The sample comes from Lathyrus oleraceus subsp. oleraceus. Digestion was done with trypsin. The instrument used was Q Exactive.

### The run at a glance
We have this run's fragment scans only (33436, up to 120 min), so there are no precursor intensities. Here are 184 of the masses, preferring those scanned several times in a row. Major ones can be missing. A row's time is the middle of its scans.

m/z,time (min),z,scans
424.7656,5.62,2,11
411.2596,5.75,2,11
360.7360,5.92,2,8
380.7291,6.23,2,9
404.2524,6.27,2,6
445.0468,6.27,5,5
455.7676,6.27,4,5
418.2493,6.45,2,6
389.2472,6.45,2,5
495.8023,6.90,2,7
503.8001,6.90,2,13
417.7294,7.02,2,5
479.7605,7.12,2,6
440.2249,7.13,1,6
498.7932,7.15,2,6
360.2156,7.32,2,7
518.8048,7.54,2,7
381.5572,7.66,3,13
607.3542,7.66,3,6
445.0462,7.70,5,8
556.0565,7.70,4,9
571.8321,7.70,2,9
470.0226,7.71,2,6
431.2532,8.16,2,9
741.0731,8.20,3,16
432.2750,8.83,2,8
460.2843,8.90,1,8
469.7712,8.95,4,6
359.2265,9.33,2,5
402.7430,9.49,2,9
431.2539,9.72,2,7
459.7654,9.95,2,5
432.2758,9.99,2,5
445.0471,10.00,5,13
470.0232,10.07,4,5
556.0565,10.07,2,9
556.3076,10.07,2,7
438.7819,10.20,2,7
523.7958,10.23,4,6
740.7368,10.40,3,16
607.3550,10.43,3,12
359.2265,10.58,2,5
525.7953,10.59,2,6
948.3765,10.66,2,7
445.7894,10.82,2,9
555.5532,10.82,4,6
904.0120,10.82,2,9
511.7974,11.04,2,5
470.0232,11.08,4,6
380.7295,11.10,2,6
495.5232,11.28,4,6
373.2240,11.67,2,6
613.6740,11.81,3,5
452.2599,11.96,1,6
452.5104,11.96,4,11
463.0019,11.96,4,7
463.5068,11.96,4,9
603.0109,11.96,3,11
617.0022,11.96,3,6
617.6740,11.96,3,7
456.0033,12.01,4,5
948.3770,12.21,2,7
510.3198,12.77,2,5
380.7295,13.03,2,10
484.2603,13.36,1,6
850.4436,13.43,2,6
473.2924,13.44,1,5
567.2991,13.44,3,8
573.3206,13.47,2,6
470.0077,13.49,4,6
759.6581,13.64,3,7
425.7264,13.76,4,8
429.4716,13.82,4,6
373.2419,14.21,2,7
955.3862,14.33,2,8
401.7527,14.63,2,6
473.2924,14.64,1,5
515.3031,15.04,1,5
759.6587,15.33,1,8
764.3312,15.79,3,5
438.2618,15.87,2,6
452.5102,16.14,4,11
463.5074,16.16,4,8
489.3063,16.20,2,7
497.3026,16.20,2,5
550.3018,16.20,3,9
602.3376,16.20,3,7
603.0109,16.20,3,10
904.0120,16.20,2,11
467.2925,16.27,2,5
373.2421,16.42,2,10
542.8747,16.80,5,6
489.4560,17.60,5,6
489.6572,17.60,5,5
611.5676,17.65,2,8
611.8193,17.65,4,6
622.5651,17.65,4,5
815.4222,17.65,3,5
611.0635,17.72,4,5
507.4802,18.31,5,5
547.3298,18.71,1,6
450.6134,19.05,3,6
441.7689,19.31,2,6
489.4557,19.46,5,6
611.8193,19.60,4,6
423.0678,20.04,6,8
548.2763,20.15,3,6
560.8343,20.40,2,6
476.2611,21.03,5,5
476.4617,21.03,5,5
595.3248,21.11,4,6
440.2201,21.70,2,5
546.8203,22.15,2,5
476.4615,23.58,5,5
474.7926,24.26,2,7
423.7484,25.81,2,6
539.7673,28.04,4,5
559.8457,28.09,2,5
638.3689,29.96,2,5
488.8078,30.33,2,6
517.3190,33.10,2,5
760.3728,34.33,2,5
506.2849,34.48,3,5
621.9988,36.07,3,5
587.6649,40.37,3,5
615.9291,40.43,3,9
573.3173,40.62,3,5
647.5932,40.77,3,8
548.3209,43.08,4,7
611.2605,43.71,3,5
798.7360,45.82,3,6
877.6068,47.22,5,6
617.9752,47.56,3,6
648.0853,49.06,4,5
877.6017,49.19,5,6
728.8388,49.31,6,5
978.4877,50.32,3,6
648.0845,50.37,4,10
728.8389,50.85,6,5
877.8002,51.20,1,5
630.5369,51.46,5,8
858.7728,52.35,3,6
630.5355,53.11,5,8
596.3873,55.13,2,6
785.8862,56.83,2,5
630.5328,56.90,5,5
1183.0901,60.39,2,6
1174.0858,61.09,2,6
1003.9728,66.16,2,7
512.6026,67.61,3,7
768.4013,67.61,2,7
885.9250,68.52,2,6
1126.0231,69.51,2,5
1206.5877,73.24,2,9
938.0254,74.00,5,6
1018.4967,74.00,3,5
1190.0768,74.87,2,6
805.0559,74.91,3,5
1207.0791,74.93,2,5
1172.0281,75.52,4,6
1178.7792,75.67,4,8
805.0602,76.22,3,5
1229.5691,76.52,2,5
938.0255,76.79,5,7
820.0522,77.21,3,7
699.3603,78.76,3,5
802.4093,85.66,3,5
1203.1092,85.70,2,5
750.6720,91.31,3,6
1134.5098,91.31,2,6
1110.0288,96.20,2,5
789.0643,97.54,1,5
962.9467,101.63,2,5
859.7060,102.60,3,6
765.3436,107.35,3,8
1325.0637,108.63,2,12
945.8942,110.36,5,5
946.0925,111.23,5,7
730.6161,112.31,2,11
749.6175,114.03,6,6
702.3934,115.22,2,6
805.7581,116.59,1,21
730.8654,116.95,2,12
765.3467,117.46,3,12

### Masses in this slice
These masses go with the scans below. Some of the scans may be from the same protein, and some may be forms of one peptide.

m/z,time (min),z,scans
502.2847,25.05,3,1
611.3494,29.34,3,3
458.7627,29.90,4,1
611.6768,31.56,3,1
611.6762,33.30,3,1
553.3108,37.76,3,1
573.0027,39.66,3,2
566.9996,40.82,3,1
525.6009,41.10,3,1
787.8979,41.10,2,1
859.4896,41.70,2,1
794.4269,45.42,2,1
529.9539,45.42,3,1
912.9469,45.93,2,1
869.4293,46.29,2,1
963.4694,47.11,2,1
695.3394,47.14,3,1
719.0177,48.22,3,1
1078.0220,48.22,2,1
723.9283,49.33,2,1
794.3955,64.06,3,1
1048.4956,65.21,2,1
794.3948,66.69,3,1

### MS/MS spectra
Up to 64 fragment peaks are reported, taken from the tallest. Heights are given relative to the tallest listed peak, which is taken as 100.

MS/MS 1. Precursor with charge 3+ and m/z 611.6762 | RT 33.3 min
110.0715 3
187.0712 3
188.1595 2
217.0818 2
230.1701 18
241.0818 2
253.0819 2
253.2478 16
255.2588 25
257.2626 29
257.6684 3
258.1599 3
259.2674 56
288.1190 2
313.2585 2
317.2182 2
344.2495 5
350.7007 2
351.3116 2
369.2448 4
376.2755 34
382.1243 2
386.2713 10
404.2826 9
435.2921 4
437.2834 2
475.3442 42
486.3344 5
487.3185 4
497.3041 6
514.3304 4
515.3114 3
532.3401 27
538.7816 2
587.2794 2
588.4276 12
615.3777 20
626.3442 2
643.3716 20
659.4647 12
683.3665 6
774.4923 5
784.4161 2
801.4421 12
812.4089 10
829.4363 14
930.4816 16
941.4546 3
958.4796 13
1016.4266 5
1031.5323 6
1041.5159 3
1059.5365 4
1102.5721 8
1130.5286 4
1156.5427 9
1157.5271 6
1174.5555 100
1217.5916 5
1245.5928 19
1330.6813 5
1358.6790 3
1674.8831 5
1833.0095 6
Fragment matches: 376.2755 y1 +K[TMT6plex]; 475.3442 y2 +V; 588.4276 y3 +I; 659.4647 y4 +A; 774.4923 y5 +D; 386.2713 b1 +[TMT6plex]-R; 514.3304 b2 +Q; 257.6684 b2^2+; 643.3716 b3 +Q[Deamidated]; 350.7007 b4^2+ +G; 829.4363 b5 +E; 958.4796 b6 +E; 1059.5365 b7 +T; 1174.5555 b8 +D; 1245.5928 b9 +A; 1358.6790 b10 +I; 497.3041 b2-17; 626.3442 b3-17; 683.3665 b4-17; 812.4089 b5-17; 941.4546 b6-17; 1041.5159 b7-18; 1156.5427 b8-18; 1157.5271 b8-17; 486.3344 a2; 615.3777 a3; 801.4421 a5; 930.4816 a6; 1031.5323 a7; 1217.5916 a9; 1330.6813 a10; 1833.0095 prec; 187.0712 int(Q[Deamidated]G); 217.0818 int(TD); 288.1190 int(TDA); 230.1701 tag ion
Plausible peptides:
1) [TMT6plex]-RQQ[Deamidated]GEETDAIVK[TMT6plex], 0.85
2) [TMT6plex]-RQ[Deamidated]QGEETDAIVK[TMT6plex], 0.15
Protein: Convicilin (cvc, Q9M3X6)

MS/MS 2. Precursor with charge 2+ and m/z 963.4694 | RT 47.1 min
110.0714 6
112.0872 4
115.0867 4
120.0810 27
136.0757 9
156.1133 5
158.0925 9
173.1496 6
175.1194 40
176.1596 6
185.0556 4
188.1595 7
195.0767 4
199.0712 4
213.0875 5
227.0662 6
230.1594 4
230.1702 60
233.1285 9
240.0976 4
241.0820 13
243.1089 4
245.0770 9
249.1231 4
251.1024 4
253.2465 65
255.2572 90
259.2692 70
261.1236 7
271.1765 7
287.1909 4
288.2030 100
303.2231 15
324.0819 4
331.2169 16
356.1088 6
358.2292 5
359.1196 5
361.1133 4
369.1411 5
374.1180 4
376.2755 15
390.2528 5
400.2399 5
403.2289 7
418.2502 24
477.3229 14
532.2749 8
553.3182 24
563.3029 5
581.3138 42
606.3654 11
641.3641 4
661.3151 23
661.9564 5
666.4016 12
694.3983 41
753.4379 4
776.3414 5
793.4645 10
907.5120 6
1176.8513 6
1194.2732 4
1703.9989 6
Fragment matches: 175.1194 y1 +R; 288.2030 y2 +L; 403.2289 y3 +D; 532.2749 y4 +E; 661.3151 y5 +E; 776.3414 y6 +D; 331.2169 b1 +[TMT6plex]-T; 418.2502 b2 +S; 581.3138 b3 +Y; 694.3983 b4 +L; 793.4645 b5 +V; 907.5120 b6 +N; 158.0925 y1-17; 271.1765 y2-17; 400.2399 b2-18; 563.3029 b3-18; 303.2231 a1; 390.2528 a2; 553.3182 a3; 666.4016 a4; 227.0662 int(DE-18); 243.1089 int(NQ); 245.0770 int(DE); 251.1024 int(SY); 356.1088 int(DEE-18); 359.1196 int(QDD); 374.1180 int(DEE); 112.0872 imm(R-17); 136.0757 imm(Y); 230.1702 tag ion
Plausible peptides:
1) [TMT6plex]-TSYLVNQDDEEDLR, 0.99
Protein: Convicilin (cvc, Q9M3X6) (or a close relative)

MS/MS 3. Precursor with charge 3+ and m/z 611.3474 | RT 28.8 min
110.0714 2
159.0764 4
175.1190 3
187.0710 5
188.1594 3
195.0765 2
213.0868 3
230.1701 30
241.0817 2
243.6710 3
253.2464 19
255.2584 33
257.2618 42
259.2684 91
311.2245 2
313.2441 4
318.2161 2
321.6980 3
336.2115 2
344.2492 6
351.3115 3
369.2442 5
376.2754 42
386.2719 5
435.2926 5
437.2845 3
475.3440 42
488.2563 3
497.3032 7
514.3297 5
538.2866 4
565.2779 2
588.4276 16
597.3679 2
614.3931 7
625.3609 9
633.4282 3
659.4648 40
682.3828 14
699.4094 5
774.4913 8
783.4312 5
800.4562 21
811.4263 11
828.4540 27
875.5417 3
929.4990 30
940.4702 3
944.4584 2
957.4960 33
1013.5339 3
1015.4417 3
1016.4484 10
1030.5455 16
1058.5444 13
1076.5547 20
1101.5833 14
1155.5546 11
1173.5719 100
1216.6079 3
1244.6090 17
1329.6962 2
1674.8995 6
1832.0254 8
Relative to scan 1, the neutral mass is about 0.99 Da lighter. Shared peaks include that scan's b1, b2, y1, y2, y3, y4 and y5. Moved by the same mass: scan 1's b5 to 828.4540, b6 to 957.4960, b7 to 1058.5444, b8 to 1173.5719, b9 to 1244.6090.
Fragment matches: 376.2754 y1 +K[TMT6plex]; 475.3440 y2 +V; 588.4276 y3 +I; 659.4648 y4 +A; 774.4913 y5 +D; 875.5417 y6 +T; 386.2719 b1 +[TMT6plex]-R; 514.3297 b2 +Q; 321.6980 b3^2+ +Q; 699.4094 b4 +G; 828.4540 b5 +E; 957.4960 b6 +E; 1058.5444 b7 +T; 1173.5719 b8 +D; 1244.6090 b9 +A; 497.3032 b2-17; 625.3609 b3-17; 682.3828 b4-17; 811.4263 b5-17; 940.4702 b6-17; 1155.5546 b8-18; 614.3931 a3; 800.4562 a5; 929.4990 a6; 1030.5455 a7; 1216.6079 a9; 1832.0254 prec; 159.0764 int(GE-28); 187.0710 int(GE); 230.1701 tag ion
Plausible peptides:
1) [TMT6plex]-RQQGEETDAIVK[TMT6plex], 0.99
Protein: Convicilin (cvc, Q9M3X6)

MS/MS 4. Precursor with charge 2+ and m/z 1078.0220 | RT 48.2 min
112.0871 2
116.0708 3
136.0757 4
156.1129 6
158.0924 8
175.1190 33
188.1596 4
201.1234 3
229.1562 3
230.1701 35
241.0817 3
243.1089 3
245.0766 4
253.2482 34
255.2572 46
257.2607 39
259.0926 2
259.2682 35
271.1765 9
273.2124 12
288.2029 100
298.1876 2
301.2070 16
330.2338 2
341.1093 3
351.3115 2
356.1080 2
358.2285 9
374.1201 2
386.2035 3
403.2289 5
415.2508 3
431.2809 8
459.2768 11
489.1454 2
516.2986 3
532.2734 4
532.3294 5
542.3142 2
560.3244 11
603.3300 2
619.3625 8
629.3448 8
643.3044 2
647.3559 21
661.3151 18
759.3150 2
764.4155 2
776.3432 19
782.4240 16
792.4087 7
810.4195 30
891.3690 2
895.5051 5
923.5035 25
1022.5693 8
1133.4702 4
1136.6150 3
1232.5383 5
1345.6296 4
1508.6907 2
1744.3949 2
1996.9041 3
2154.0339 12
Relative to scan 2, the neutral mass is about 229.11 Da heavier. Shared peaks include scan 2's y1, y2, y3, y4, y5 and y6. Shifted by that mass: that scan's b1 to 560.3244 (b4 here), b2 to 647.3559 (b5 here), b3 to 810.4195 (b6 here), b4 to 923.5035 (b7 here), b5 to 1022.5693 (b8 here).
Fragment matches: 175.1190 y1 +R; 288.2029 y2 +L; 403.2289 y3 +D; 532.2734 y4 +E; 661.3151 y5 +E; 776.3432 y6 +D; 891.3690 y7 +D; 1133.4702 y9 +NQ; 1232.5383 y10 +V; 1345.6296 y11 +L; 1508.6907 y12 +Y; 301.2070 b1 +[TMT6plex]-A; 358.2285 b2 +G; 459.2768 b3 +T; 560.3244 b4 +T; 647.3559 b5 +S; 810.4195 b6 +Y; 923.5035 b7 +L; 1022.5693 b8 +V; 1136.6150 b9 +N; 158.0924 y1-17; 271.1765 y2-17; 386.2035 y3-17; 643.3044 y5-18; 759.3150 y6-17; 542.3142 b4-18; 629.3448 b5-18; 792.4087 b6-18; 273.2124 a1; 330.2338 a2; 431.2809 a3; 532.3294 a4; 619.3625 a5; 782.4240 a6; 895.5051 a7; 241.0817 int(EE-18); 243.1089 int(NQ); 245.0766 int(DE); 259.0926 int(EE); 356.1080 int(DEE-18); 374.1201 int(DEE); 489.1454 int(DDEE); 112.0871 imm(R-17); 136.0757 imm(Y); 230.1701 tag ion
Plausible peptides:
1) [TMT6plex]-AGTTSYLVNQDDEEDLR, 0.99
Protein: Convicilin (cvc, Q9M3X6) (or a close relative)

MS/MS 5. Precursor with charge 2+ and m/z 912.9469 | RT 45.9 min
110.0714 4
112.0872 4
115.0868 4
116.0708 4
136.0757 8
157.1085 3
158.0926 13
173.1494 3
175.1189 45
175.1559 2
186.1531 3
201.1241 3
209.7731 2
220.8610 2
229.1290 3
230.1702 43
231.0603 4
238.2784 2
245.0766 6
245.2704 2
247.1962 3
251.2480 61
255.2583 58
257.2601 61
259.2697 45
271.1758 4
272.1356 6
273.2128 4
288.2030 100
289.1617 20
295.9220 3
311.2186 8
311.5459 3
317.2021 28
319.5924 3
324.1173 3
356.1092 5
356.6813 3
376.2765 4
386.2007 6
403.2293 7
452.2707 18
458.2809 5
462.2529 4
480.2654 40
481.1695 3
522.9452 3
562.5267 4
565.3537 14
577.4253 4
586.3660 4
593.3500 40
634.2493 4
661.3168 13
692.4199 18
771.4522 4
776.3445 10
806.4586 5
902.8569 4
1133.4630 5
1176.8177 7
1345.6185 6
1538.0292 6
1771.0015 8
Relative to scan 2, the neutral mass is about 101.04 Da lighter. Recurring here: that scan's y1, y2, y3, y5 and y6. Shifted by that mass: that scan's b2 to 317.2021 (b1 here), b3 to 480.2654 (b2 here), b4 to 593.3500 (b3 here), b5 to 692.4199 (b4 here), b6 to 806.4586 (b5 here).
Fragment matches: 175.1189 y1 +R; 288.2030 y2 +L; 403.2293 y3 +D; 661.3168 y5 +EE; 776.3445 y6 +D; 1133.4630 y9 +NQD; 1345.6185 y11 +LV; 317.2021 b1 +[TMT6plex]-S; 480.2654 b2 +Y; 593.3500 b3 +L; 692.4199 b4 +V; 806.4586 b5 +N; 157.1085 y1-18; 158.0926 y1-17; 271.1758 y2-17; 386.2007 y3-17; 462.2529 b2-18; 452.2707 a2; 565.3537 a3; 231.0603 int(DD); 245.0766 int(DE); 112.0872 imm(R-17); 136.0757 imm(Y); 230.1702 tag ion
Plausible peptides:
1) [TMT6plex]-SYLVNQDDEEDLR, 0.99
Protein: Convicilin (cvc, Q9M3X6) (or a close relative)

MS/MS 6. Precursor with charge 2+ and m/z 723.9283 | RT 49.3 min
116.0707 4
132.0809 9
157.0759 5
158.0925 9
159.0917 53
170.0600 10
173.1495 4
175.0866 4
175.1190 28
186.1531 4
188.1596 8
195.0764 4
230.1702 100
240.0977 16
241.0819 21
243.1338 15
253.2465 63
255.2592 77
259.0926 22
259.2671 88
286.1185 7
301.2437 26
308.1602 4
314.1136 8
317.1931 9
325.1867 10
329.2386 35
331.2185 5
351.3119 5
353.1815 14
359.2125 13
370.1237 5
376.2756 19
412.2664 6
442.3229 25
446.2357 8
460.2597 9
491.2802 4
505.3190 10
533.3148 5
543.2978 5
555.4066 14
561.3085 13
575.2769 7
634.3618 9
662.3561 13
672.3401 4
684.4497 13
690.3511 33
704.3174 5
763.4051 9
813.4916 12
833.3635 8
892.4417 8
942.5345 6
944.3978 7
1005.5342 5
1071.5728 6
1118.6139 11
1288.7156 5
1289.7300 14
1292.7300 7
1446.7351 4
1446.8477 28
Fragment matches: 376.2756 y1 +K[TMT6plex]; 505.3190 y2 +E; 634.3618 y3 +Q[Deamidated]; 763.4051 y4 +E; 892.4417 y5 +E; 1005.5342 y6 +L; 1118.6139 y7 +L; 329.2386 b1 +[TMT6plex]-V; 442.3229 b2 +L; 555.4066 b3 +L; 684.4497 b4 +E; 813.4916 b5 +E; 942.5345 b6 +Q[Deamidated]; 1071.5728 b7 +E; 301.2437 a1; 1446.8477 prec; 230.1702 tag ion
Plausible peptides:
1) [TMT6plex]-VLLEEQ[Deamidated]EK[TMT6plex], 0.99
Protein: Convicilin (cvc, Q9M3X6) (or a close relative)

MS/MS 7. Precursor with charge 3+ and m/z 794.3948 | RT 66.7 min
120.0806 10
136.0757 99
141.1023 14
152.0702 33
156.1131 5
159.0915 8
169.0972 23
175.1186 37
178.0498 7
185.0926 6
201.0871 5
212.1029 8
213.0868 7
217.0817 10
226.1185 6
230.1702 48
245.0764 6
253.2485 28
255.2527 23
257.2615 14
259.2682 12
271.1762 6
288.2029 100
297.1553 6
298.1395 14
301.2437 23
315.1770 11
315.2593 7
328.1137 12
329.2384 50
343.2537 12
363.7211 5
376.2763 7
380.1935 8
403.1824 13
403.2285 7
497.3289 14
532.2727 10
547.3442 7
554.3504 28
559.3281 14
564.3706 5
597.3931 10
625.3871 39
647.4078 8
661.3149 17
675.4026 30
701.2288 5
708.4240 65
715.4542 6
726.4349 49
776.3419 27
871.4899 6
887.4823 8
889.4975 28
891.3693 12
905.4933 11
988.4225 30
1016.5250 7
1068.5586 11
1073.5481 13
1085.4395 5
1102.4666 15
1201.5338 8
Fragment matches: 175.1186 y1 +R; 288.2029 y2 +L; 403.2285 y3 +D; 532.2727 y4 +E; 661.3149 y5 +E; 776.3419 y6 +D; 891.3693 y7 +D; 343.2537 b1 +[TMT6plex]-I; 271.1762 y2-17; 315.2593 a1; 136.0757 imm(Y); 230.1702 tag ion
Plausible peptides:
1) [TMT6plex]-IP[Oxidation]AGTTSYLVNQDDEEDLR, 0.20
2) [TMT6plex]-LP[Oxidation]AGTTSYLVNQDDEEDLR, 0.20
Protein: Convicilin (cvc, Q9M3X6) (or a close relative), if the peptide is right

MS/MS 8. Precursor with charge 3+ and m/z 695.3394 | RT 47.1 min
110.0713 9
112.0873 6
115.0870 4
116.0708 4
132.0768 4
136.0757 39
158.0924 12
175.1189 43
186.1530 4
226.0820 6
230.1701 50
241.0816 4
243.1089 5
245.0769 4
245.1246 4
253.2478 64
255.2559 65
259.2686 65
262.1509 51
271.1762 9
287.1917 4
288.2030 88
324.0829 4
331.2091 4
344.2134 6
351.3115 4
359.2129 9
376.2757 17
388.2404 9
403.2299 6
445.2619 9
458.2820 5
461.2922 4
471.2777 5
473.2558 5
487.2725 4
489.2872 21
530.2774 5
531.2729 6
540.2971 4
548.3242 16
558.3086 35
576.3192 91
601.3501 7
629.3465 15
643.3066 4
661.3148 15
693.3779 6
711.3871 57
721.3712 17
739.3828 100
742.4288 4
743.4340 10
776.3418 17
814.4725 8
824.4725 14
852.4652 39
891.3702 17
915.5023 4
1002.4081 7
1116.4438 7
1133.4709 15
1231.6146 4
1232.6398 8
Against scan 4, this peptide measures about 71.03 Da lighter. The peaks in common include that scan's y1, y2, y3, y5, y6, y7 and y9. Shifted by that mass: scan 4's b2 to 287.1917 (b1 here), b3 to 388.2404 (b2 here), b4 to 489.2872 (b3 here), b5 to 576.3192 (b4 here), b6 to 739.3828 (b5 here).
Fragment matches: 175.1189 y1 +R; 288.2030 y2 +L; 403.2299 y3 +D; 661.3148 y5 +EE; 776.3418 y6 +D; 891.3702 y7 +D; 1133.4709 y9 +NQ; 287.1917 b1 +[TMT6plex]-G; 388.2404 b2 +T; 489.2872 b3 +T; 576.3192 b4 +S; 739.3828 b5 +Y; 852.4652 b6 +L; 158.0924 y1-17; 271.1762 y2-17; 643.3066 y5-18; 1002.4081 y8-17; 1116.4438 y9-17; 471.2777 b3-18; 558.3086 b4-18; 721.3712 b5-18; 461.2922 a3; 548.3242 a4; 711.3871 a5; 824.4725 a6; 243.1089 int(NQ); 245.0769 int(DE); 112.0873 imm(R-17); 136.0757 imm(Y); 230.1701 tag ion
Plausible peptides:
1) [TMT6plex]-GTTSYLVNQDDEEDLR, 0.99
Protein: Convicilin (cvc, Q9M3X6) (or a close relative)

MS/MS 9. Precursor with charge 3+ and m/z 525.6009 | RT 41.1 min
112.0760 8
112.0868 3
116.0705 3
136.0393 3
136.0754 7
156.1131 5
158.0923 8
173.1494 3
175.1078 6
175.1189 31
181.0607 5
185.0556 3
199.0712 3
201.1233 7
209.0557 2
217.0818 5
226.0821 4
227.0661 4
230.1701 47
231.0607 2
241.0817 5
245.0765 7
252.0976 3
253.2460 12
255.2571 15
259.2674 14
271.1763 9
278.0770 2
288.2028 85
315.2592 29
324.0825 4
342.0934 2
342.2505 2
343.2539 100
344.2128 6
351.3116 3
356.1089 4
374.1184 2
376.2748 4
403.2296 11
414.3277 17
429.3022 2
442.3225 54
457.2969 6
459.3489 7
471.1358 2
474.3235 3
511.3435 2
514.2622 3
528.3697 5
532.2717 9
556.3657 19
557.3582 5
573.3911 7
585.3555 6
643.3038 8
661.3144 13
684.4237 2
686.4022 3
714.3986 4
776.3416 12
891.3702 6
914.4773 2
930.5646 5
Compared with scan 5, the neutral mass is about 250.10 Da lighter. The peaks in common include that scan's y1, y2, y3, y5 and y6. Moved by the same mass: that scan's b3 to 343.2539 (b1 here), b4 to 442.3225 (b2 here), b5 to 556.3657 (b3 here).
Fragment matches: 175.1189 y1 +R; 288.2028 y2 +L; 403.2296 y3 +D; 532.2717 y4 +E; 661.3144 y5 +E; 776.3416 y6 +D; 891.3702 y7 +D; 343.2539 b1 +[TMT6plex]-L; 442.3225 b2 +V; 556.3657 b3 +N; 684.4237 b4 +Q; 914.4773 b6 +DD; 158.0923 y1-17; 271.1763 y2-17; 514.2622 y4-18; 643.3038 y5-18; 315.2592 a1; 414.3277 a2; 528.3697 a3; 217.0818 int(DE-28); 227.0661 int(DE-18); 231.0607 int(DD); 245.0765 int(DE); 356.1089 int(DEE-18); 374.1184 int(DEE); 112.0868 imm(R-17); 230.1701 tag ion
Plausible peptides:
1) [TMT6plex]-LVNQDDEEDLR, 0.99
Protein: Convicilin (cvc, Q9M3X6) (or a close relative)

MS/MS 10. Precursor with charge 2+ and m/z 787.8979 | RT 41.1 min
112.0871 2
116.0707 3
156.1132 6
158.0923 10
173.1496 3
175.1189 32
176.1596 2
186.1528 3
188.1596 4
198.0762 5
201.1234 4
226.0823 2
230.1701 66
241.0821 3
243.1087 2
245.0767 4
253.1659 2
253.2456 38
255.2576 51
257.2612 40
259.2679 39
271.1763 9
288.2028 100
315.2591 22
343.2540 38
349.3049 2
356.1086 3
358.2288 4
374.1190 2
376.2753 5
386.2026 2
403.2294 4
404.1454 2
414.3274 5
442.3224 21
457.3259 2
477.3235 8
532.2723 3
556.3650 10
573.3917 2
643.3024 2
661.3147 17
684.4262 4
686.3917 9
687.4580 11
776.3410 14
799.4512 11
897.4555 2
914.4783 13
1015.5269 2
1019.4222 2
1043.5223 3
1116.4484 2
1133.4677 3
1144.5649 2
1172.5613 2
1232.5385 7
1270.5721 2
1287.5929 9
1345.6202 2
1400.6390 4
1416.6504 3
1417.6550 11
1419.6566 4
The same neutral mass as scan 9, at another charge and at about the same time. Recurring here: scan 9's b4, b6, y1, y2, y3, y4, y5 and y6.
Fragment matches: 175.1189 y1 +R; 288.2028 y2 +L; 403.2294 y3 +D; 532.2723 y4 +E; 661.3147 y5 +E; 776.3410 y6 +D; 1019.4222 y8 +QD; 1133.4677 y9 +N; 1232.5385 y10 +V; 343.2540 b1 +[TMT6plex]-L; 442.3224 b2 +V; 556.3650 b3 +N; 684.4262 b4 +Q; 799.4512 b5 +D; 914.4783 b6 +D; 1043.5223 b7 +E; 1172.5613 b8 +E; 1287.5929 b9 +D; 158.0923 y1-17; 271.1763 y2-17; 386.2026 y3-17; 643.3024 y5-18; 1116.4484 y9-17; 897.4555 b6-17; 1270.5721 b9-17; 315.2591 a1; 414.3274 a2; 1015.5269 a7; 1144.5649 a8; 243.1087 int(NQ); 245.0767 int(DE); 356.1086 int(DEE-18); 374.1190 int(DEE); 112.0871 imm(R-17); 230.1701 tag ion
Plausible peptides:
1) [TMT6plex]-LVNQDDEEDLR, 0.99
Protein: Convicilin (cvc, Q9M3X6) (or a close relative)

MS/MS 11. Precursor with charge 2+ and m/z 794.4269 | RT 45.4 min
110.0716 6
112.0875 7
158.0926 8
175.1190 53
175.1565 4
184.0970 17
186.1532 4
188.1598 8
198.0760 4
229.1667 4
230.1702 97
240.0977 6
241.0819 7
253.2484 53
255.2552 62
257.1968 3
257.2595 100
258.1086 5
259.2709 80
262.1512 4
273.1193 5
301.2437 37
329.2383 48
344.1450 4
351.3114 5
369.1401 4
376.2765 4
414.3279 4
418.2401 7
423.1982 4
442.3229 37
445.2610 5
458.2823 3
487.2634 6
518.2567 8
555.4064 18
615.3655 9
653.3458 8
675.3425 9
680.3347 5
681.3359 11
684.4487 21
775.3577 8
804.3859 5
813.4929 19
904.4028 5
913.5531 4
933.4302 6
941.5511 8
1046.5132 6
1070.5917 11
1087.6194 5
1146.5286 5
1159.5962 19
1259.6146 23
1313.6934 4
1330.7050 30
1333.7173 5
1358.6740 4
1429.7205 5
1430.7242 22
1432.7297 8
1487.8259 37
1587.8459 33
Against scan 6, the neutral mass is about 141.00 Da heavier. The peaks in common include scan 6's b1, b2, b3, b4 and b5. Shifted by that mass: scan 6's y3 to 775.3577 (y5 here), y4 to 904.4028 (y6 here), y6 to 1146.5286 (y8 here), y7 to 1259.6146 (y9 here).
Fragment matches: 175.1190 y1 +R; 518.2567 y3 +K[Succinyl]D; 775.3577 y5 +QE; 904.4028 y6 +E; 1146.5286 y8 +LE; 1259.6146 y9 +L; 329.2383 b1 +[TMT6plex]-V; 442.3229 b2 +L; 555.4064 b3 +L; 684.4487 b4 +E; 813.4929 b5 +E; 941.5511 b6 +Q; 1070.5917 b7 +E; 158.0926 y1-17; 273.1193 y2-17; 301.2437 a1; 414.3279 a2; 913.5531 a6; 1587.8459 prec; 112.0875 imm(R-17); 230.1702 tag ion
Plausible peptides:
1) [TMT6plex]-VLLEEQEK[Succinyl]DR, 0.90
Protein: Convicilin (cvc, Q9M3X6)

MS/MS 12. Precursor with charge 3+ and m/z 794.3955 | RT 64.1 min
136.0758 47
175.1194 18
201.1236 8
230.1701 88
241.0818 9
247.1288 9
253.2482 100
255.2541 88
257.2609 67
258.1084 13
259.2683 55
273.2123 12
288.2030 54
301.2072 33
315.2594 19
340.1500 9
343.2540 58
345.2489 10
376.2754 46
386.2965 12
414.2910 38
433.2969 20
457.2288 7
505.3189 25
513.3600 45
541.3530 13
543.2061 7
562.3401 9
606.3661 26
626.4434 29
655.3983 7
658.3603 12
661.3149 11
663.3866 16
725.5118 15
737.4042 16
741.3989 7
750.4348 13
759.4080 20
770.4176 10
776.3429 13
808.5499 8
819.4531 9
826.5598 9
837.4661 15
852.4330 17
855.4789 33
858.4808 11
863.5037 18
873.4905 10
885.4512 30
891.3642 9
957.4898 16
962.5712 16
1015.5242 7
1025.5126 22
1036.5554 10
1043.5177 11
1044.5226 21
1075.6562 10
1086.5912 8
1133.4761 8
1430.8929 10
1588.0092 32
Fragment matches: 175.1194 y1 +R; 288.2030 y2 +L; 661.3149 y5 +EED; 776.3429 y6 +D; 891.3642 y7 +D; 1133.4761 y9 +NQ; 343.2540 b1 +[TMT6plex]-I; 873.4905 b7; 1036.5554 b8 +Y; 855.4789 b7-18; 315.2594 a1; 136.0758 imm(Y); 230.1701 tag ion
Plausible peptides:
1) [TMT6plex]-IP[Oxidation]AGTTSYLVNQDDEEDLR, 0.35
2) [TMT6plex]-LP[Oxidation]AGTTSYLVNQDDEEDLR, 0.35
Protein: Convicilin (cvc, Q9M3X6) (or a close relative), if the peptide is right

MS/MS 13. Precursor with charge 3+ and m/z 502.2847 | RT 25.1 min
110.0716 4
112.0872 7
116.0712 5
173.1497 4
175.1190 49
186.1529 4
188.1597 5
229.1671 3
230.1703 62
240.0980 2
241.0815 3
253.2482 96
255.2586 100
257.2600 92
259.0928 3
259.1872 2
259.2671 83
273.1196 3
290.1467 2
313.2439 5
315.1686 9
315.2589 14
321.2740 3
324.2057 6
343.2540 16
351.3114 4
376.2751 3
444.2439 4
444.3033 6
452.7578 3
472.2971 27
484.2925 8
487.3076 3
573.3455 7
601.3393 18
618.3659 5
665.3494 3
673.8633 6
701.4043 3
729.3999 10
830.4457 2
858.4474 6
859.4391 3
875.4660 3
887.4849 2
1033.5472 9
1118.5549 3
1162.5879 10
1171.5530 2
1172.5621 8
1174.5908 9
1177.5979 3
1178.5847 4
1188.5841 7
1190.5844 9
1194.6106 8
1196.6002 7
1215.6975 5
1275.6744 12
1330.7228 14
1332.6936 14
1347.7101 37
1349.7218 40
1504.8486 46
Fragment matches: 175.1190 y1 +R; 290.1467 y2 +D; 324.2057 y3^2+ +K[TMT6plex]; 452.7578 y5^2+ +QE; 1033.5472 y6 +E; 1162.5879 y7 +E; 343.2540 b1 +[TMT6plex]-L; 472.2971 b2 +E; 601.3393 b3 +E; 729.3999 b4 +Q; 858.4474 b5 +E; 1215.6975 b6 +K[TMT6plex]; 1330.7228 b7 +D; 273.1196 y2-17; 887.4849 y5-17; 444.2439 y5-17^2+; 315.2589 a1; 444.3033 a2; 573.3455 a3; 701.4043 a4; 830.4457 a5; 112.0872 imm(R-17); 230.1703 tag ion
Plausible peptides:
1) [TMT6plex]-LEEQEK[TMT6plex]DR, 0.99
Protein: Convicilin (cvc, Q9M3X6)

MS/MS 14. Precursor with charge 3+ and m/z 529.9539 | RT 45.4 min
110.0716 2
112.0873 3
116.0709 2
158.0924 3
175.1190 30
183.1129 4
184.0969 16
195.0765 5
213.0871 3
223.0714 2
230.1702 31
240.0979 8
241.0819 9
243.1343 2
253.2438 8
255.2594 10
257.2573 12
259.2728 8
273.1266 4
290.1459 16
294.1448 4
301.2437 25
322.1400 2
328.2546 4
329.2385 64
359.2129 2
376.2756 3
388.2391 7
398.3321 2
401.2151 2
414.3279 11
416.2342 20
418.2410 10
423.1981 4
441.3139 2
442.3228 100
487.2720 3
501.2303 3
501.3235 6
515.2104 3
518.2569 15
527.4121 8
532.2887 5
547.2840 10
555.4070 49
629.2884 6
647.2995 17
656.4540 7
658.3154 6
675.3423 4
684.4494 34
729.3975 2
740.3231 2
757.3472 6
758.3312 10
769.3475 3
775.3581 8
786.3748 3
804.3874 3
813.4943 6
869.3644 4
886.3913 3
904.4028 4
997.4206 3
Same neutral mass as scan 11, in a different charge state and at about the same time. Shared peaks include scan 11's b2, b3, b4, b5, y1, y3, y5 and y6.
Fragment matches: 175.1190 y1 +R; 290.1459 y2 +D; 518.2569 y3 +K[Succinyl]; 647.2995 y4 +E; 775.3581 y5 +Q; 904.4028 y6 +E; 329.2385 b1 +[TMT6plex]-V; 442.3228 b2 +L; 555.4070 b3 +L; 684.4494 b4 +E; 813.4943 b5 +E; 158.0924 y1-17; 501.2303 y3-17; 629.2884 y4-18; 757.3472 y5-18; 758.3312 y5-17; 886.3913 y6-18; 301.2437 a1; 414.3279 a2; 527.4121 a3; 656.4540 a4; 243.1343 int(LE); 112.0873 imm(R-17); 230.1702 tag ion
Plausible peptides:
1) [TMT6plex]-VLLEEQEK[Succinyl]DR, 0.90
Protein: Convicilin (cvc, Q9M3X6)

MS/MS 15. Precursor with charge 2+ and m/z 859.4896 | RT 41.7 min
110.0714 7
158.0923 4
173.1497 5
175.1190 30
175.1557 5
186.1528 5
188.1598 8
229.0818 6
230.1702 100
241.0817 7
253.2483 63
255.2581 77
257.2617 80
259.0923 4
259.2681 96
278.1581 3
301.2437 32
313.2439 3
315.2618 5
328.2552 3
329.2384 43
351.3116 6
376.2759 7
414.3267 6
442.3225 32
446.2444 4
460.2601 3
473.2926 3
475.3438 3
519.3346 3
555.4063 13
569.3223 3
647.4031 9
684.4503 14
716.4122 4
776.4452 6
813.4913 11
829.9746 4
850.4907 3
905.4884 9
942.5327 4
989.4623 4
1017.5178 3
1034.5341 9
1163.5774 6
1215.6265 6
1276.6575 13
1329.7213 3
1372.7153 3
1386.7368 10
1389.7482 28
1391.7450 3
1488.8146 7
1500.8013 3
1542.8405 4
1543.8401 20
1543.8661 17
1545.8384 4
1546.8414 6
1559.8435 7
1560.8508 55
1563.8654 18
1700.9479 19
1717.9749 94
Against scan 6, the neutral mass is about 271.12 Da heavier. The peaks in common include scan 6's b1, b2, b3, b4, b5 and b6. Shifted by that mass: scan 6's y1 to 647.4031 (y3 here), y2 to 776.4452 (y4 here), y3 to 905.4884 (y5 here), y4 to 1034.5341 (y6 here), y5 to 1163.5774 (y7 here).
Fragment matches: 175.1190 y1 +R; 647.4031 y3 +K[TMT6plex]D; 776.4452 y4 +E; 905.4884 y5 +Q[Deamidated]; 1034.5341 y6 +E; 1163.5774 y7 +E; 1276.6575 y8 +L; 1389.7482 y9 +L; 329.2384 b1 +[TMT6plex]-V; 442.3225 b2 +L; 555.4063 b3 +L; 684.4503 b4 +E; 813.4913 b5 +E; 942.5327 b6 +Q[Deamidated]; 1543.8661 b9 +EK[TMT6plex]D; 158.0923 y1-17; 1372.7153 y9-17; 301.2437 a1; 414.3267 a2; 850.4907 prec-18^2+; 1717.9749 prec; 230.1702 tag ion
Plausible peptides:
1) [TMT6plex]-VLLEEQ[Deamidated]EK[TMT6plex]DR, 0.99
Protein: Convicilin (cvc, Q9M3X6)

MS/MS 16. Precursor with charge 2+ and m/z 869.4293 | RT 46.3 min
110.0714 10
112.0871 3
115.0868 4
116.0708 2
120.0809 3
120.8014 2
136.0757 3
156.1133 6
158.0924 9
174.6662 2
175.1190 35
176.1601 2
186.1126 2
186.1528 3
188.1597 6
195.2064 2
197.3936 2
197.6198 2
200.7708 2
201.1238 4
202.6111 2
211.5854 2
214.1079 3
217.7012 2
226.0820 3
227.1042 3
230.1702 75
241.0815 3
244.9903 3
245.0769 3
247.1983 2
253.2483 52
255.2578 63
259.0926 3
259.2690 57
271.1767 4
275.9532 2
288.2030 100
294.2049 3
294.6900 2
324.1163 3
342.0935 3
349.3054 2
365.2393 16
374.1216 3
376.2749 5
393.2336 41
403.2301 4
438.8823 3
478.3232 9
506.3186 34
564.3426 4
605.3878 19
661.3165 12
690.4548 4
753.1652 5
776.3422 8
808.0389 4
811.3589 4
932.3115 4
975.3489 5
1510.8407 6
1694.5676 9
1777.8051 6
Against scan 5, the neutral mass is about 87.04 Da lighter. The peaks in common include that scan's y1, y2, y3, y5 and y6. Moved by the same mass: scan 5's b2 to 393.2336 (b1 here), b3 to 506.3186 (b2 here), b4 to 605.3878 (b3 here).
Fragment matches: 175.1190 y1 +R; 288.2030 y2 +L; 403.2301 y3 +D; 661.3165 y5 +EE; 776.3422 y6 +D; 393.2336 b1 +[TMT6plex]-Y; 506.3186 b2 +L; 605.3878 b3 +V; 158.0924 y1-17; 271.1767 y2-17; 365.2393 a1; 478.3232 a2; 241.0815 int(EE-18); 245.0769 int(DE); 259.0926 int(EE); 374.1216 int(DEE); 112.0871 imm(R-17); 136.0757 imm(Y); 230.1702 tag ion
Plausible peptides:
1) [TMT6plex]-YLVNQDDEEDLR, 0.99
Protein: Convicilin (cvc, Q9M3X6) (or a close relative)

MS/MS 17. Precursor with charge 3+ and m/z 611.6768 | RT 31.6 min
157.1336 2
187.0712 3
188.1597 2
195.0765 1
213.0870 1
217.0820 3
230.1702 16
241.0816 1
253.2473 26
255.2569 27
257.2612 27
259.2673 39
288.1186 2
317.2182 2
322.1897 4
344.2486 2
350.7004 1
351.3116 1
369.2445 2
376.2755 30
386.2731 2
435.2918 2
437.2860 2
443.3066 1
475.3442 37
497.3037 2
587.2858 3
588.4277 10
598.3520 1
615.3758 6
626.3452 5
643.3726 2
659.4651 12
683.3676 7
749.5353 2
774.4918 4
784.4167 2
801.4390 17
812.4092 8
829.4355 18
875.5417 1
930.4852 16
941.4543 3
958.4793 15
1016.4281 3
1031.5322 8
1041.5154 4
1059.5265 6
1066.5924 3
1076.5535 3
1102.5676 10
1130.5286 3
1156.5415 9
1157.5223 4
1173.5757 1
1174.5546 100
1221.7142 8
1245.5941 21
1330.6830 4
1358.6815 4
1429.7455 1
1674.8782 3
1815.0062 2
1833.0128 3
Same precursor as scan 1, but 2 min earlier. Recurring here: that scan's b8, b9, b10, y1, y2, y3, y4 and y5.
Fragment matches: 376.2755 y1 +K[TMT6plex]; 475.3442 y2 +V; 588.4277 y3 +I; 659.4651 y4 +A; 774.4918 y5 +D; 875.5417 y6 +T; 386.2731 b1 +[TMT6plex]-R; 643.3726 b3 +QQ[Deamidated]; 322.1897 b3^2+; 350.7004 b4^2+ +G; 829.4355 b5 +E; 958.4793 b6 +E; 1059.5265 b7 +T; 1174.5546 b8 +D; 1245.5941 b9 +A; 1358.6815 b10 +I; 1429.7455 y11-18; 497.3037 b2-17; 626.3452 b3-17; 683.3676 b4-17; 812.4092 b5-17; 941.4543 b6-17; 1041.5154 b7-18; 1156.5415 b8-18; 1157.5223 b8-17; 615.3758 a3; 801.4390 a5; 930.4852 a6; 1031.5322 a7; 1330.6830 a10; 1833.0128 prec; 187.0712 int(Q[Deamidated]G); 217.0820 int(TD); 288.1186 int(TDA); 230.1702 tag ion
Plausible peptides:
1) [TMT6plex]-RQQ[Deamidated]GEETDAIVK[TMT6plex], 0.80
2) [TMT6plex]-RQ[Deamidated]QGEETDAIVK[TMT6plex], 0.15
Protein: Convicilin (cvc, Q9M3X6)

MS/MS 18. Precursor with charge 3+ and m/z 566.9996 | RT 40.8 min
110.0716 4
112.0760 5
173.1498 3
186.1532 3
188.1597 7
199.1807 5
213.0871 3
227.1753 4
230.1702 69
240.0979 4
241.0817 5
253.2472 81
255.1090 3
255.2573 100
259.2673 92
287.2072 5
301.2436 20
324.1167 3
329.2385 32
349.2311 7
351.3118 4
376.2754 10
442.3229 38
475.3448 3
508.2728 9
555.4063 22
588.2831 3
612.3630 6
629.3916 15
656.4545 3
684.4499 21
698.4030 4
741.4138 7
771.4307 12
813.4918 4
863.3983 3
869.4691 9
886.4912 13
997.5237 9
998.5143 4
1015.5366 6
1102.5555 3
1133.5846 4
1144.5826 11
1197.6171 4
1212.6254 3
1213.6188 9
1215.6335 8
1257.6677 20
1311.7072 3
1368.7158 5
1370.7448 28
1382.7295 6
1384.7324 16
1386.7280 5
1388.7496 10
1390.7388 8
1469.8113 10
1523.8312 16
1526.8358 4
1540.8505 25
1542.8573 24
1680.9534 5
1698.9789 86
Relative to scan 15, the neutral mass is about 18.99 Da lighter. Shared peaks include scan 15's b1, b2, b3, b4 and b5. Shifted by that mass: that scan's y5 to 886.4912, y6 to 1015.5366, y7 to 1144.5826, y8 to 1257.6677, y9 to 1370.7448.
Fragment matches: 629.3916 y3 +K[TMT6plex]D[Dehydrated]R; 886.4912 y5 +QE; 1015.5366 y6 +E; 508.2728 y6^2+; 1144.5826 y7 +E; 1257.6677 y8 +L; 1370.7448 y9 +L; 329.2385 b1 +[TMT6plex]-V; 442.3229 b2 +L; 555.4063 b3 +L; 684.4499 b4 +E; 813.4918 b5 +E; 255.1090 y2-17; 612.3630 y3-17; 741.4138 y4-17; 869.4691 y5-17; 997.5237 y6-18; 998.5143 y6-17; 301.2436 a1; 656.4545 a4; 1698.9789 prec; 230.1702 tag ion
Plausible peptides:
1) [TMT6plex]-VLLEEQEK[TMT6plex]D[Dehydrated]R, 0.85
Protein: Convicilin (cvc, Q9M3X6)

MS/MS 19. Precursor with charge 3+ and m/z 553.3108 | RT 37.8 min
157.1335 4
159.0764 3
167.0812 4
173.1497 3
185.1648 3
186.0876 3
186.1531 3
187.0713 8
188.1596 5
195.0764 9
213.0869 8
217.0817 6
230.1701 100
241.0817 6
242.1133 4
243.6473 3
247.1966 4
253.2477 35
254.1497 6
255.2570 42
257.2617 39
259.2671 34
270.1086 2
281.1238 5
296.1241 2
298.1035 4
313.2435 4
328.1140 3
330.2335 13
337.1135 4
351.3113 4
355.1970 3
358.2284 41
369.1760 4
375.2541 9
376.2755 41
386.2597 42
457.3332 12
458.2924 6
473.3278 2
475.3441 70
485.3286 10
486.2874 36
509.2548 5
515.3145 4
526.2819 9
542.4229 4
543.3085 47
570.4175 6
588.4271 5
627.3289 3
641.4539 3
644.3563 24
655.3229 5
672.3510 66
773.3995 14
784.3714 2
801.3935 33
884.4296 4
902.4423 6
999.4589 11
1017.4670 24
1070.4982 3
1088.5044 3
Fragment matches: nothing assigned
Plausible peptides: no reliable match

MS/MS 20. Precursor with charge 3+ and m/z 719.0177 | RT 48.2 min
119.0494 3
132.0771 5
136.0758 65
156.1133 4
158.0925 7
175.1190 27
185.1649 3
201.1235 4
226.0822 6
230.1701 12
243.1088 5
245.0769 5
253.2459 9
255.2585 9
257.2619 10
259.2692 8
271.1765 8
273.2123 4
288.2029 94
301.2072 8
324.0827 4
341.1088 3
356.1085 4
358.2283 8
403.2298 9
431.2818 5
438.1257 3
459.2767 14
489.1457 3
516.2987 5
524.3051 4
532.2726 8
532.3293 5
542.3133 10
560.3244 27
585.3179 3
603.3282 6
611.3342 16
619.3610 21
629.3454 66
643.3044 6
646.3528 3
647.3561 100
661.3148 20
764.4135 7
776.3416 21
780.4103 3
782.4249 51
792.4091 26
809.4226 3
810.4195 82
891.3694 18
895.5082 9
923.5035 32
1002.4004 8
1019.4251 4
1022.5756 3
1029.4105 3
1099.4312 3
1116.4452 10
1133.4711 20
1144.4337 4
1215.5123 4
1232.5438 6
Same neutral mass as scan 4, in a different charge state and at about the same time. Shared peaks include that scan's y2, y3, y4, y5, y6, y7, y9 and y10.
Fragment matches: 175.1190 y1 +R; 288.2029 y2 +L; 403.2298 y3 +D; 532.2726 y4 +E; 661.3148 y5 +E; 776.3416 y6 +D; 891.3694 y7 +D; 1019.4251 y8 +Q; 1133.4711 y9 +N; 1232.5438 y10 +V; 301.2072 b1 +[TMT6plex]-A; 358.2283 b2 +G; 459.2767 b3 +T; 560.3244 b4 +T; 647.3561 b5 +S; 810.4195 b6 +Y; 923.5035 b7 +L; 1022.5756 b8 +V; 158.0925 y1-17; 271.1765 y2-17; 643.3044 y5-18; 1002.4004 y8-17; 1116.4452 y9-17; 1215.5123 y10-17; 542.3133 b4-18; 629.3454 b5-18; 792.4091 b6-18; 273.2123 a1; 431.2818 a3; 532.3293 a4; 619.3610 a5; 782.4249 a6; 895.5082 a7; 243.1088 int(NQ); 245.0769 int(DE); 489.1457 int(DDEE); 136.0758 imm(Y); 230.1701 tag ion
Plausible peptides:
1) [TMT6plex]-AGTTSYLVNQDDEEDLR, 0.99
Protein: Convicilin (cvc, Q9M3X6) (or a close relative)

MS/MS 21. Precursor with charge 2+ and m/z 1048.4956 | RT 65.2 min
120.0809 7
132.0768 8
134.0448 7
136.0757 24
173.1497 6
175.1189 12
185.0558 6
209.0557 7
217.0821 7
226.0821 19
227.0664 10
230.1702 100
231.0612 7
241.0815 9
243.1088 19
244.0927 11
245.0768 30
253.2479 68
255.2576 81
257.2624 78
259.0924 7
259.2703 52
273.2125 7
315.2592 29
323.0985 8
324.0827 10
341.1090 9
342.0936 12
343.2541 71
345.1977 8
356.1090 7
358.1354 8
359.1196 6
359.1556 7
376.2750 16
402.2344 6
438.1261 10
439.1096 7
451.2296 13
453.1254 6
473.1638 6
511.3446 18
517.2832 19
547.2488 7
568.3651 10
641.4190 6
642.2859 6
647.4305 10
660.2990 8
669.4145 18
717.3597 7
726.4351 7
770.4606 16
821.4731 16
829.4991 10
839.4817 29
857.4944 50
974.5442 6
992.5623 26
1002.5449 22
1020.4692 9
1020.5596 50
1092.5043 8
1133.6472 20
Fragment matches: 134.0448 y1 +D; 343.2541 b1 +[TMT6plex]-I; 511.3446 b3 +PA; 568.3651 b4 +G; 669.4145 b5 +T; 770.4606 b6 +T; 857.4944 b7 +S; 1020.5596 b8 +Y; 1133.6472 b9 +L; 245.0768 y2-18; 839.4817 b7-18; 1002.5449 b8-18; 315.2592 a1; 641.4190 a5; 829.4991 a7; 992.5623 a8; 358.1354 int(NQD); 359.1196 int(QDD); 473.1638 int(NQDD); 136.0757 imm(Y); 230.1702 tag ion
Plausible peptides:
1) [TMT6plex]-IPAGTTSYLVNQDDEED, 0.50
2) [TMT6plex]-LPAGTTSYLVNQDDEED, 0.50
Protein: Convicilin (cvc, Q9M3X6) (or a close relative)

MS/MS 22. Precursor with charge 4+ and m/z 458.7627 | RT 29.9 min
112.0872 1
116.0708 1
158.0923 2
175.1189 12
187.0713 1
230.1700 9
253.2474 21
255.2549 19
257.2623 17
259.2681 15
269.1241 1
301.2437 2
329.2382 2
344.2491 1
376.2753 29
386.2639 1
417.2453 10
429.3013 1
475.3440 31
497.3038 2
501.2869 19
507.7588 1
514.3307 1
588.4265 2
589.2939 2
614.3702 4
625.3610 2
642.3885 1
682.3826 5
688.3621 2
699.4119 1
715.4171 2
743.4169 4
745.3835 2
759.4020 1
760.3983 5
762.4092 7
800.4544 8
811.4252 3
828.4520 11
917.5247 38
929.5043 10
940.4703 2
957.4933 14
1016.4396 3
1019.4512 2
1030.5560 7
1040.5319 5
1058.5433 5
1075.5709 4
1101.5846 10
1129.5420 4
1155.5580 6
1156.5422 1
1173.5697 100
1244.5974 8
Same neutral mass as scan 3, at another charge. Shared peaks include scan 3's b5, b6, b7, b8, b9, y1, y2 and y3.
Fragment matches: 376.2753 y1 +K[TMT6plex]; 475.3440 y2 +V; 588.4265 y3 +I; 514.3307 b2 +[TMT6plex]-RQ; 642.3885 b3 +Q; 699.4119 b4 +G; 828.4520 b5 +E; 957.4933 b6 +E; 1058.5433 b7 +T; 1173.5697 b8 +D; 1244.5974 b9 +A; 497.3038 b2-17; 625.3610 b3-17; 682.3826 b4-17; 811.4252 b5-17; 940.4703 b6-17; 1040.5319 b7-18; 1155.5580 b8-18; 1156.5422 b8-17; 800.4544 a5; 929.5043 a6; 187.0713 int(GE); 112.0872 imm(R-17); 230.1700 tag ion
Plausible peptides:
1) [TMT6plex]-RQQGEETDAIVK[TMT6plex], 0.99
Protein: Convicilin (cvc, Q9M3X6)

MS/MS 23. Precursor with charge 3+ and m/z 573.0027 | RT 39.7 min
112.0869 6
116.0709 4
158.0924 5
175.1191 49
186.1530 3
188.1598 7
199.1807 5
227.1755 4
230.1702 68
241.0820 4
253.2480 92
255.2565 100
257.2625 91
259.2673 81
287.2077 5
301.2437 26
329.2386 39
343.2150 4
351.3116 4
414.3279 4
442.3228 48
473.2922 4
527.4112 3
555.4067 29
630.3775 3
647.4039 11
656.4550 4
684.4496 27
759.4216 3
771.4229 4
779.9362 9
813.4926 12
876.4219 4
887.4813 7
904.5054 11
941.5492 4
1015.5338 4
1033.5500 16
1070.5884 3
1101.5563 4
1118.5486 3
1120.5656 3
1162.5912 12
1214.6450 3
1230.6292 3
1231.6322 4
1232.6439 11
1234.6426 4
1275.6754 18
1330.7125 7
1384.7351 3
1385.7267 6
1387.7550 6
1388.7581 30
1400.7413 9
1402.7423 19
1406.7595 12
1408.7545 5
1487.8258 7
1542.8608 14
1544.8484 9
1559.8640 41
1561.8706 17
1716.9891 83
Relative to scan 15, this peptide measures about 0.98 Da lighter. The peaks in common include scan 15's b1, b2, b3, b4, b5, y1 and y3. Shifted by that mass: that scan's b6 to 941.5492, y5 to 904.5054, y6 to 1033.5500, y7 to 1162.5912, y8 to 1275.6754.
Fragment matches: 175.1191 y1 +R; 647.4039 y3 +K[TMT6plex]D; 904.5054 y5 +QE; 1033.5500 y6 +E; 1162.5912 y7 +E; 1275.6754 y8 +L; 1388.7581 y9 +L; 329.2386 b1 +[TMT6plex]-V; 442.3228 b2 +L; 555.4067 b3 +L; 684.4496 b4 +E; 813.4926 b5 +E; 941.5492 b6 +Q; 1070.5884 b7 +E; 158.0924 y1-17; 630.3775 y3-17; 759.4216 y4-17; 887.4813 y5-17; 1015.5338 y6-18; 301.2437 a1; 414.3279 a2; 527.4112 a3; 656.4550 a4; 1716.9891 prec; 112.0869 imm(R-17); 230.1702 tag ion
Plausible peptides:
1) [TMT6plex]-VLLEEQEK[TMT6plex]DR, 0.99
Protein: Convicilin (cvc, Q9M3X6)

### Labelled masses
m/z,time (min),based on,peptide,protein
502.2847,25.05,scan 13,[TMT6plex]-LEEQEK[TMT6plex]DR,cvc
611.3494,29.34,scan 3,[TMT6plex]-RQQGEETDAIVK[TMT6plex],cvc
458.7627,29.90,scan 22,[TMT6plex]-RQQGEETDAIVK[TMT6plex],cvc
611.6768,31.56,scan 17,[TMT6plex]-RQQ[Deamidated]GEETDAIVK[TMT6plex] (site uncertain),cvc
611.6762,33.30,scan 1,[TMT6plex]-RQQ[Deamidated]GEETDAIVK[TMT6plex] (site uncertain),cvc
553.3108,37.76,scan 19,no label,-
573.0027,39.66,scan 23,[TMT6plex]-VLLEEQEK[TMT6plex]DR,cvc
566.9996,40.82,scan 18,[TMT6plex]-VLLEEQEK[TMT6plex]D[Dehydrated]R,cvc
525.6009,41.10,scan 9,[TMT6plex]-LVNQDDEEDLR,cvc (or a close relative)
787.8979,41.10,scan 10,[TMT6plex]-LVNQDDEEDLR,cvc (or a close relative)
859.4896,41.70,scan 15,[TMT6plex]-VLLEEQ[Deamidated]EK[TMT6plex]DR,cvc
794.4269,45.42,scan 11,[TMT6plex]-VLLEEQEK[Succinyl]DR,cvc
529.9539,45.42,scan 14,[TMT6plex]-VLLEEQEK[Succinyl]DR,cvc
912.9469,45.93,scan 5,[TMT6plex]-SYLVNQDDEEDLR,cvc (or a close relative)
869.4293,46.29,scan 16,[TMT6plex]-YLVNQDDEEDLR,cvc (or a close relative)
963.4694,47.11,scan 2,[TMT6plex]-TSYLVNQDDEEDLR,cvc (or a close relative)
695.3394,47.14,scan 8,[TMT6plex]-GTTSYLVNQDDEEDLR,cvc (or a close relative)
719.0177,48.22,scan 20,[TMT6plex]-AGTTSYLVNQDDEEDLR,cvc (or a close relative)
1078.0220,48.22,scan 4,[TMT6plex]-AGTTSYLVNQDDEEDLR,cvc (or a close relative)
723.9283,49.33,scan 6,[TMT6plex]-VLLEEQ[Deamidated]EK[TMT6plex],cvc (or a close relative)
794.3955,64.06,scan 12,[TMT6plex]-IP[Oxidation]AGTTSYLVNQDDEEDLR (only a guess),"cvc (or a close relative), if the peptide is right"
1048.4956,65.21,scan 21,[TMT6plex]-IPAGTTSYLVNQDDEED (I or L uncertain),cvc (or a close relative)
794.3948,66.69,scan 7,[TMT6plex]-IP[Oxidation]AGTTSYLVNQDDEEDLR (only a guess),"cvc (or a close relative), if the peptide is right"

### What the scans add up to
- Scans 1, 2, 3, 4, 5, 6, 8, 9, 10, 11, 13, 14, 15, 16, 17, 18, 20, 21, 22 and 23: 11 peptides of Convicilin (cvc, Q9M3X6). These scans cover residues 294-312, 361-370 and 373-384 of its 613 residues. 8 of the peptides could also come from a close relative. Scans 7 and 12 may belong here too.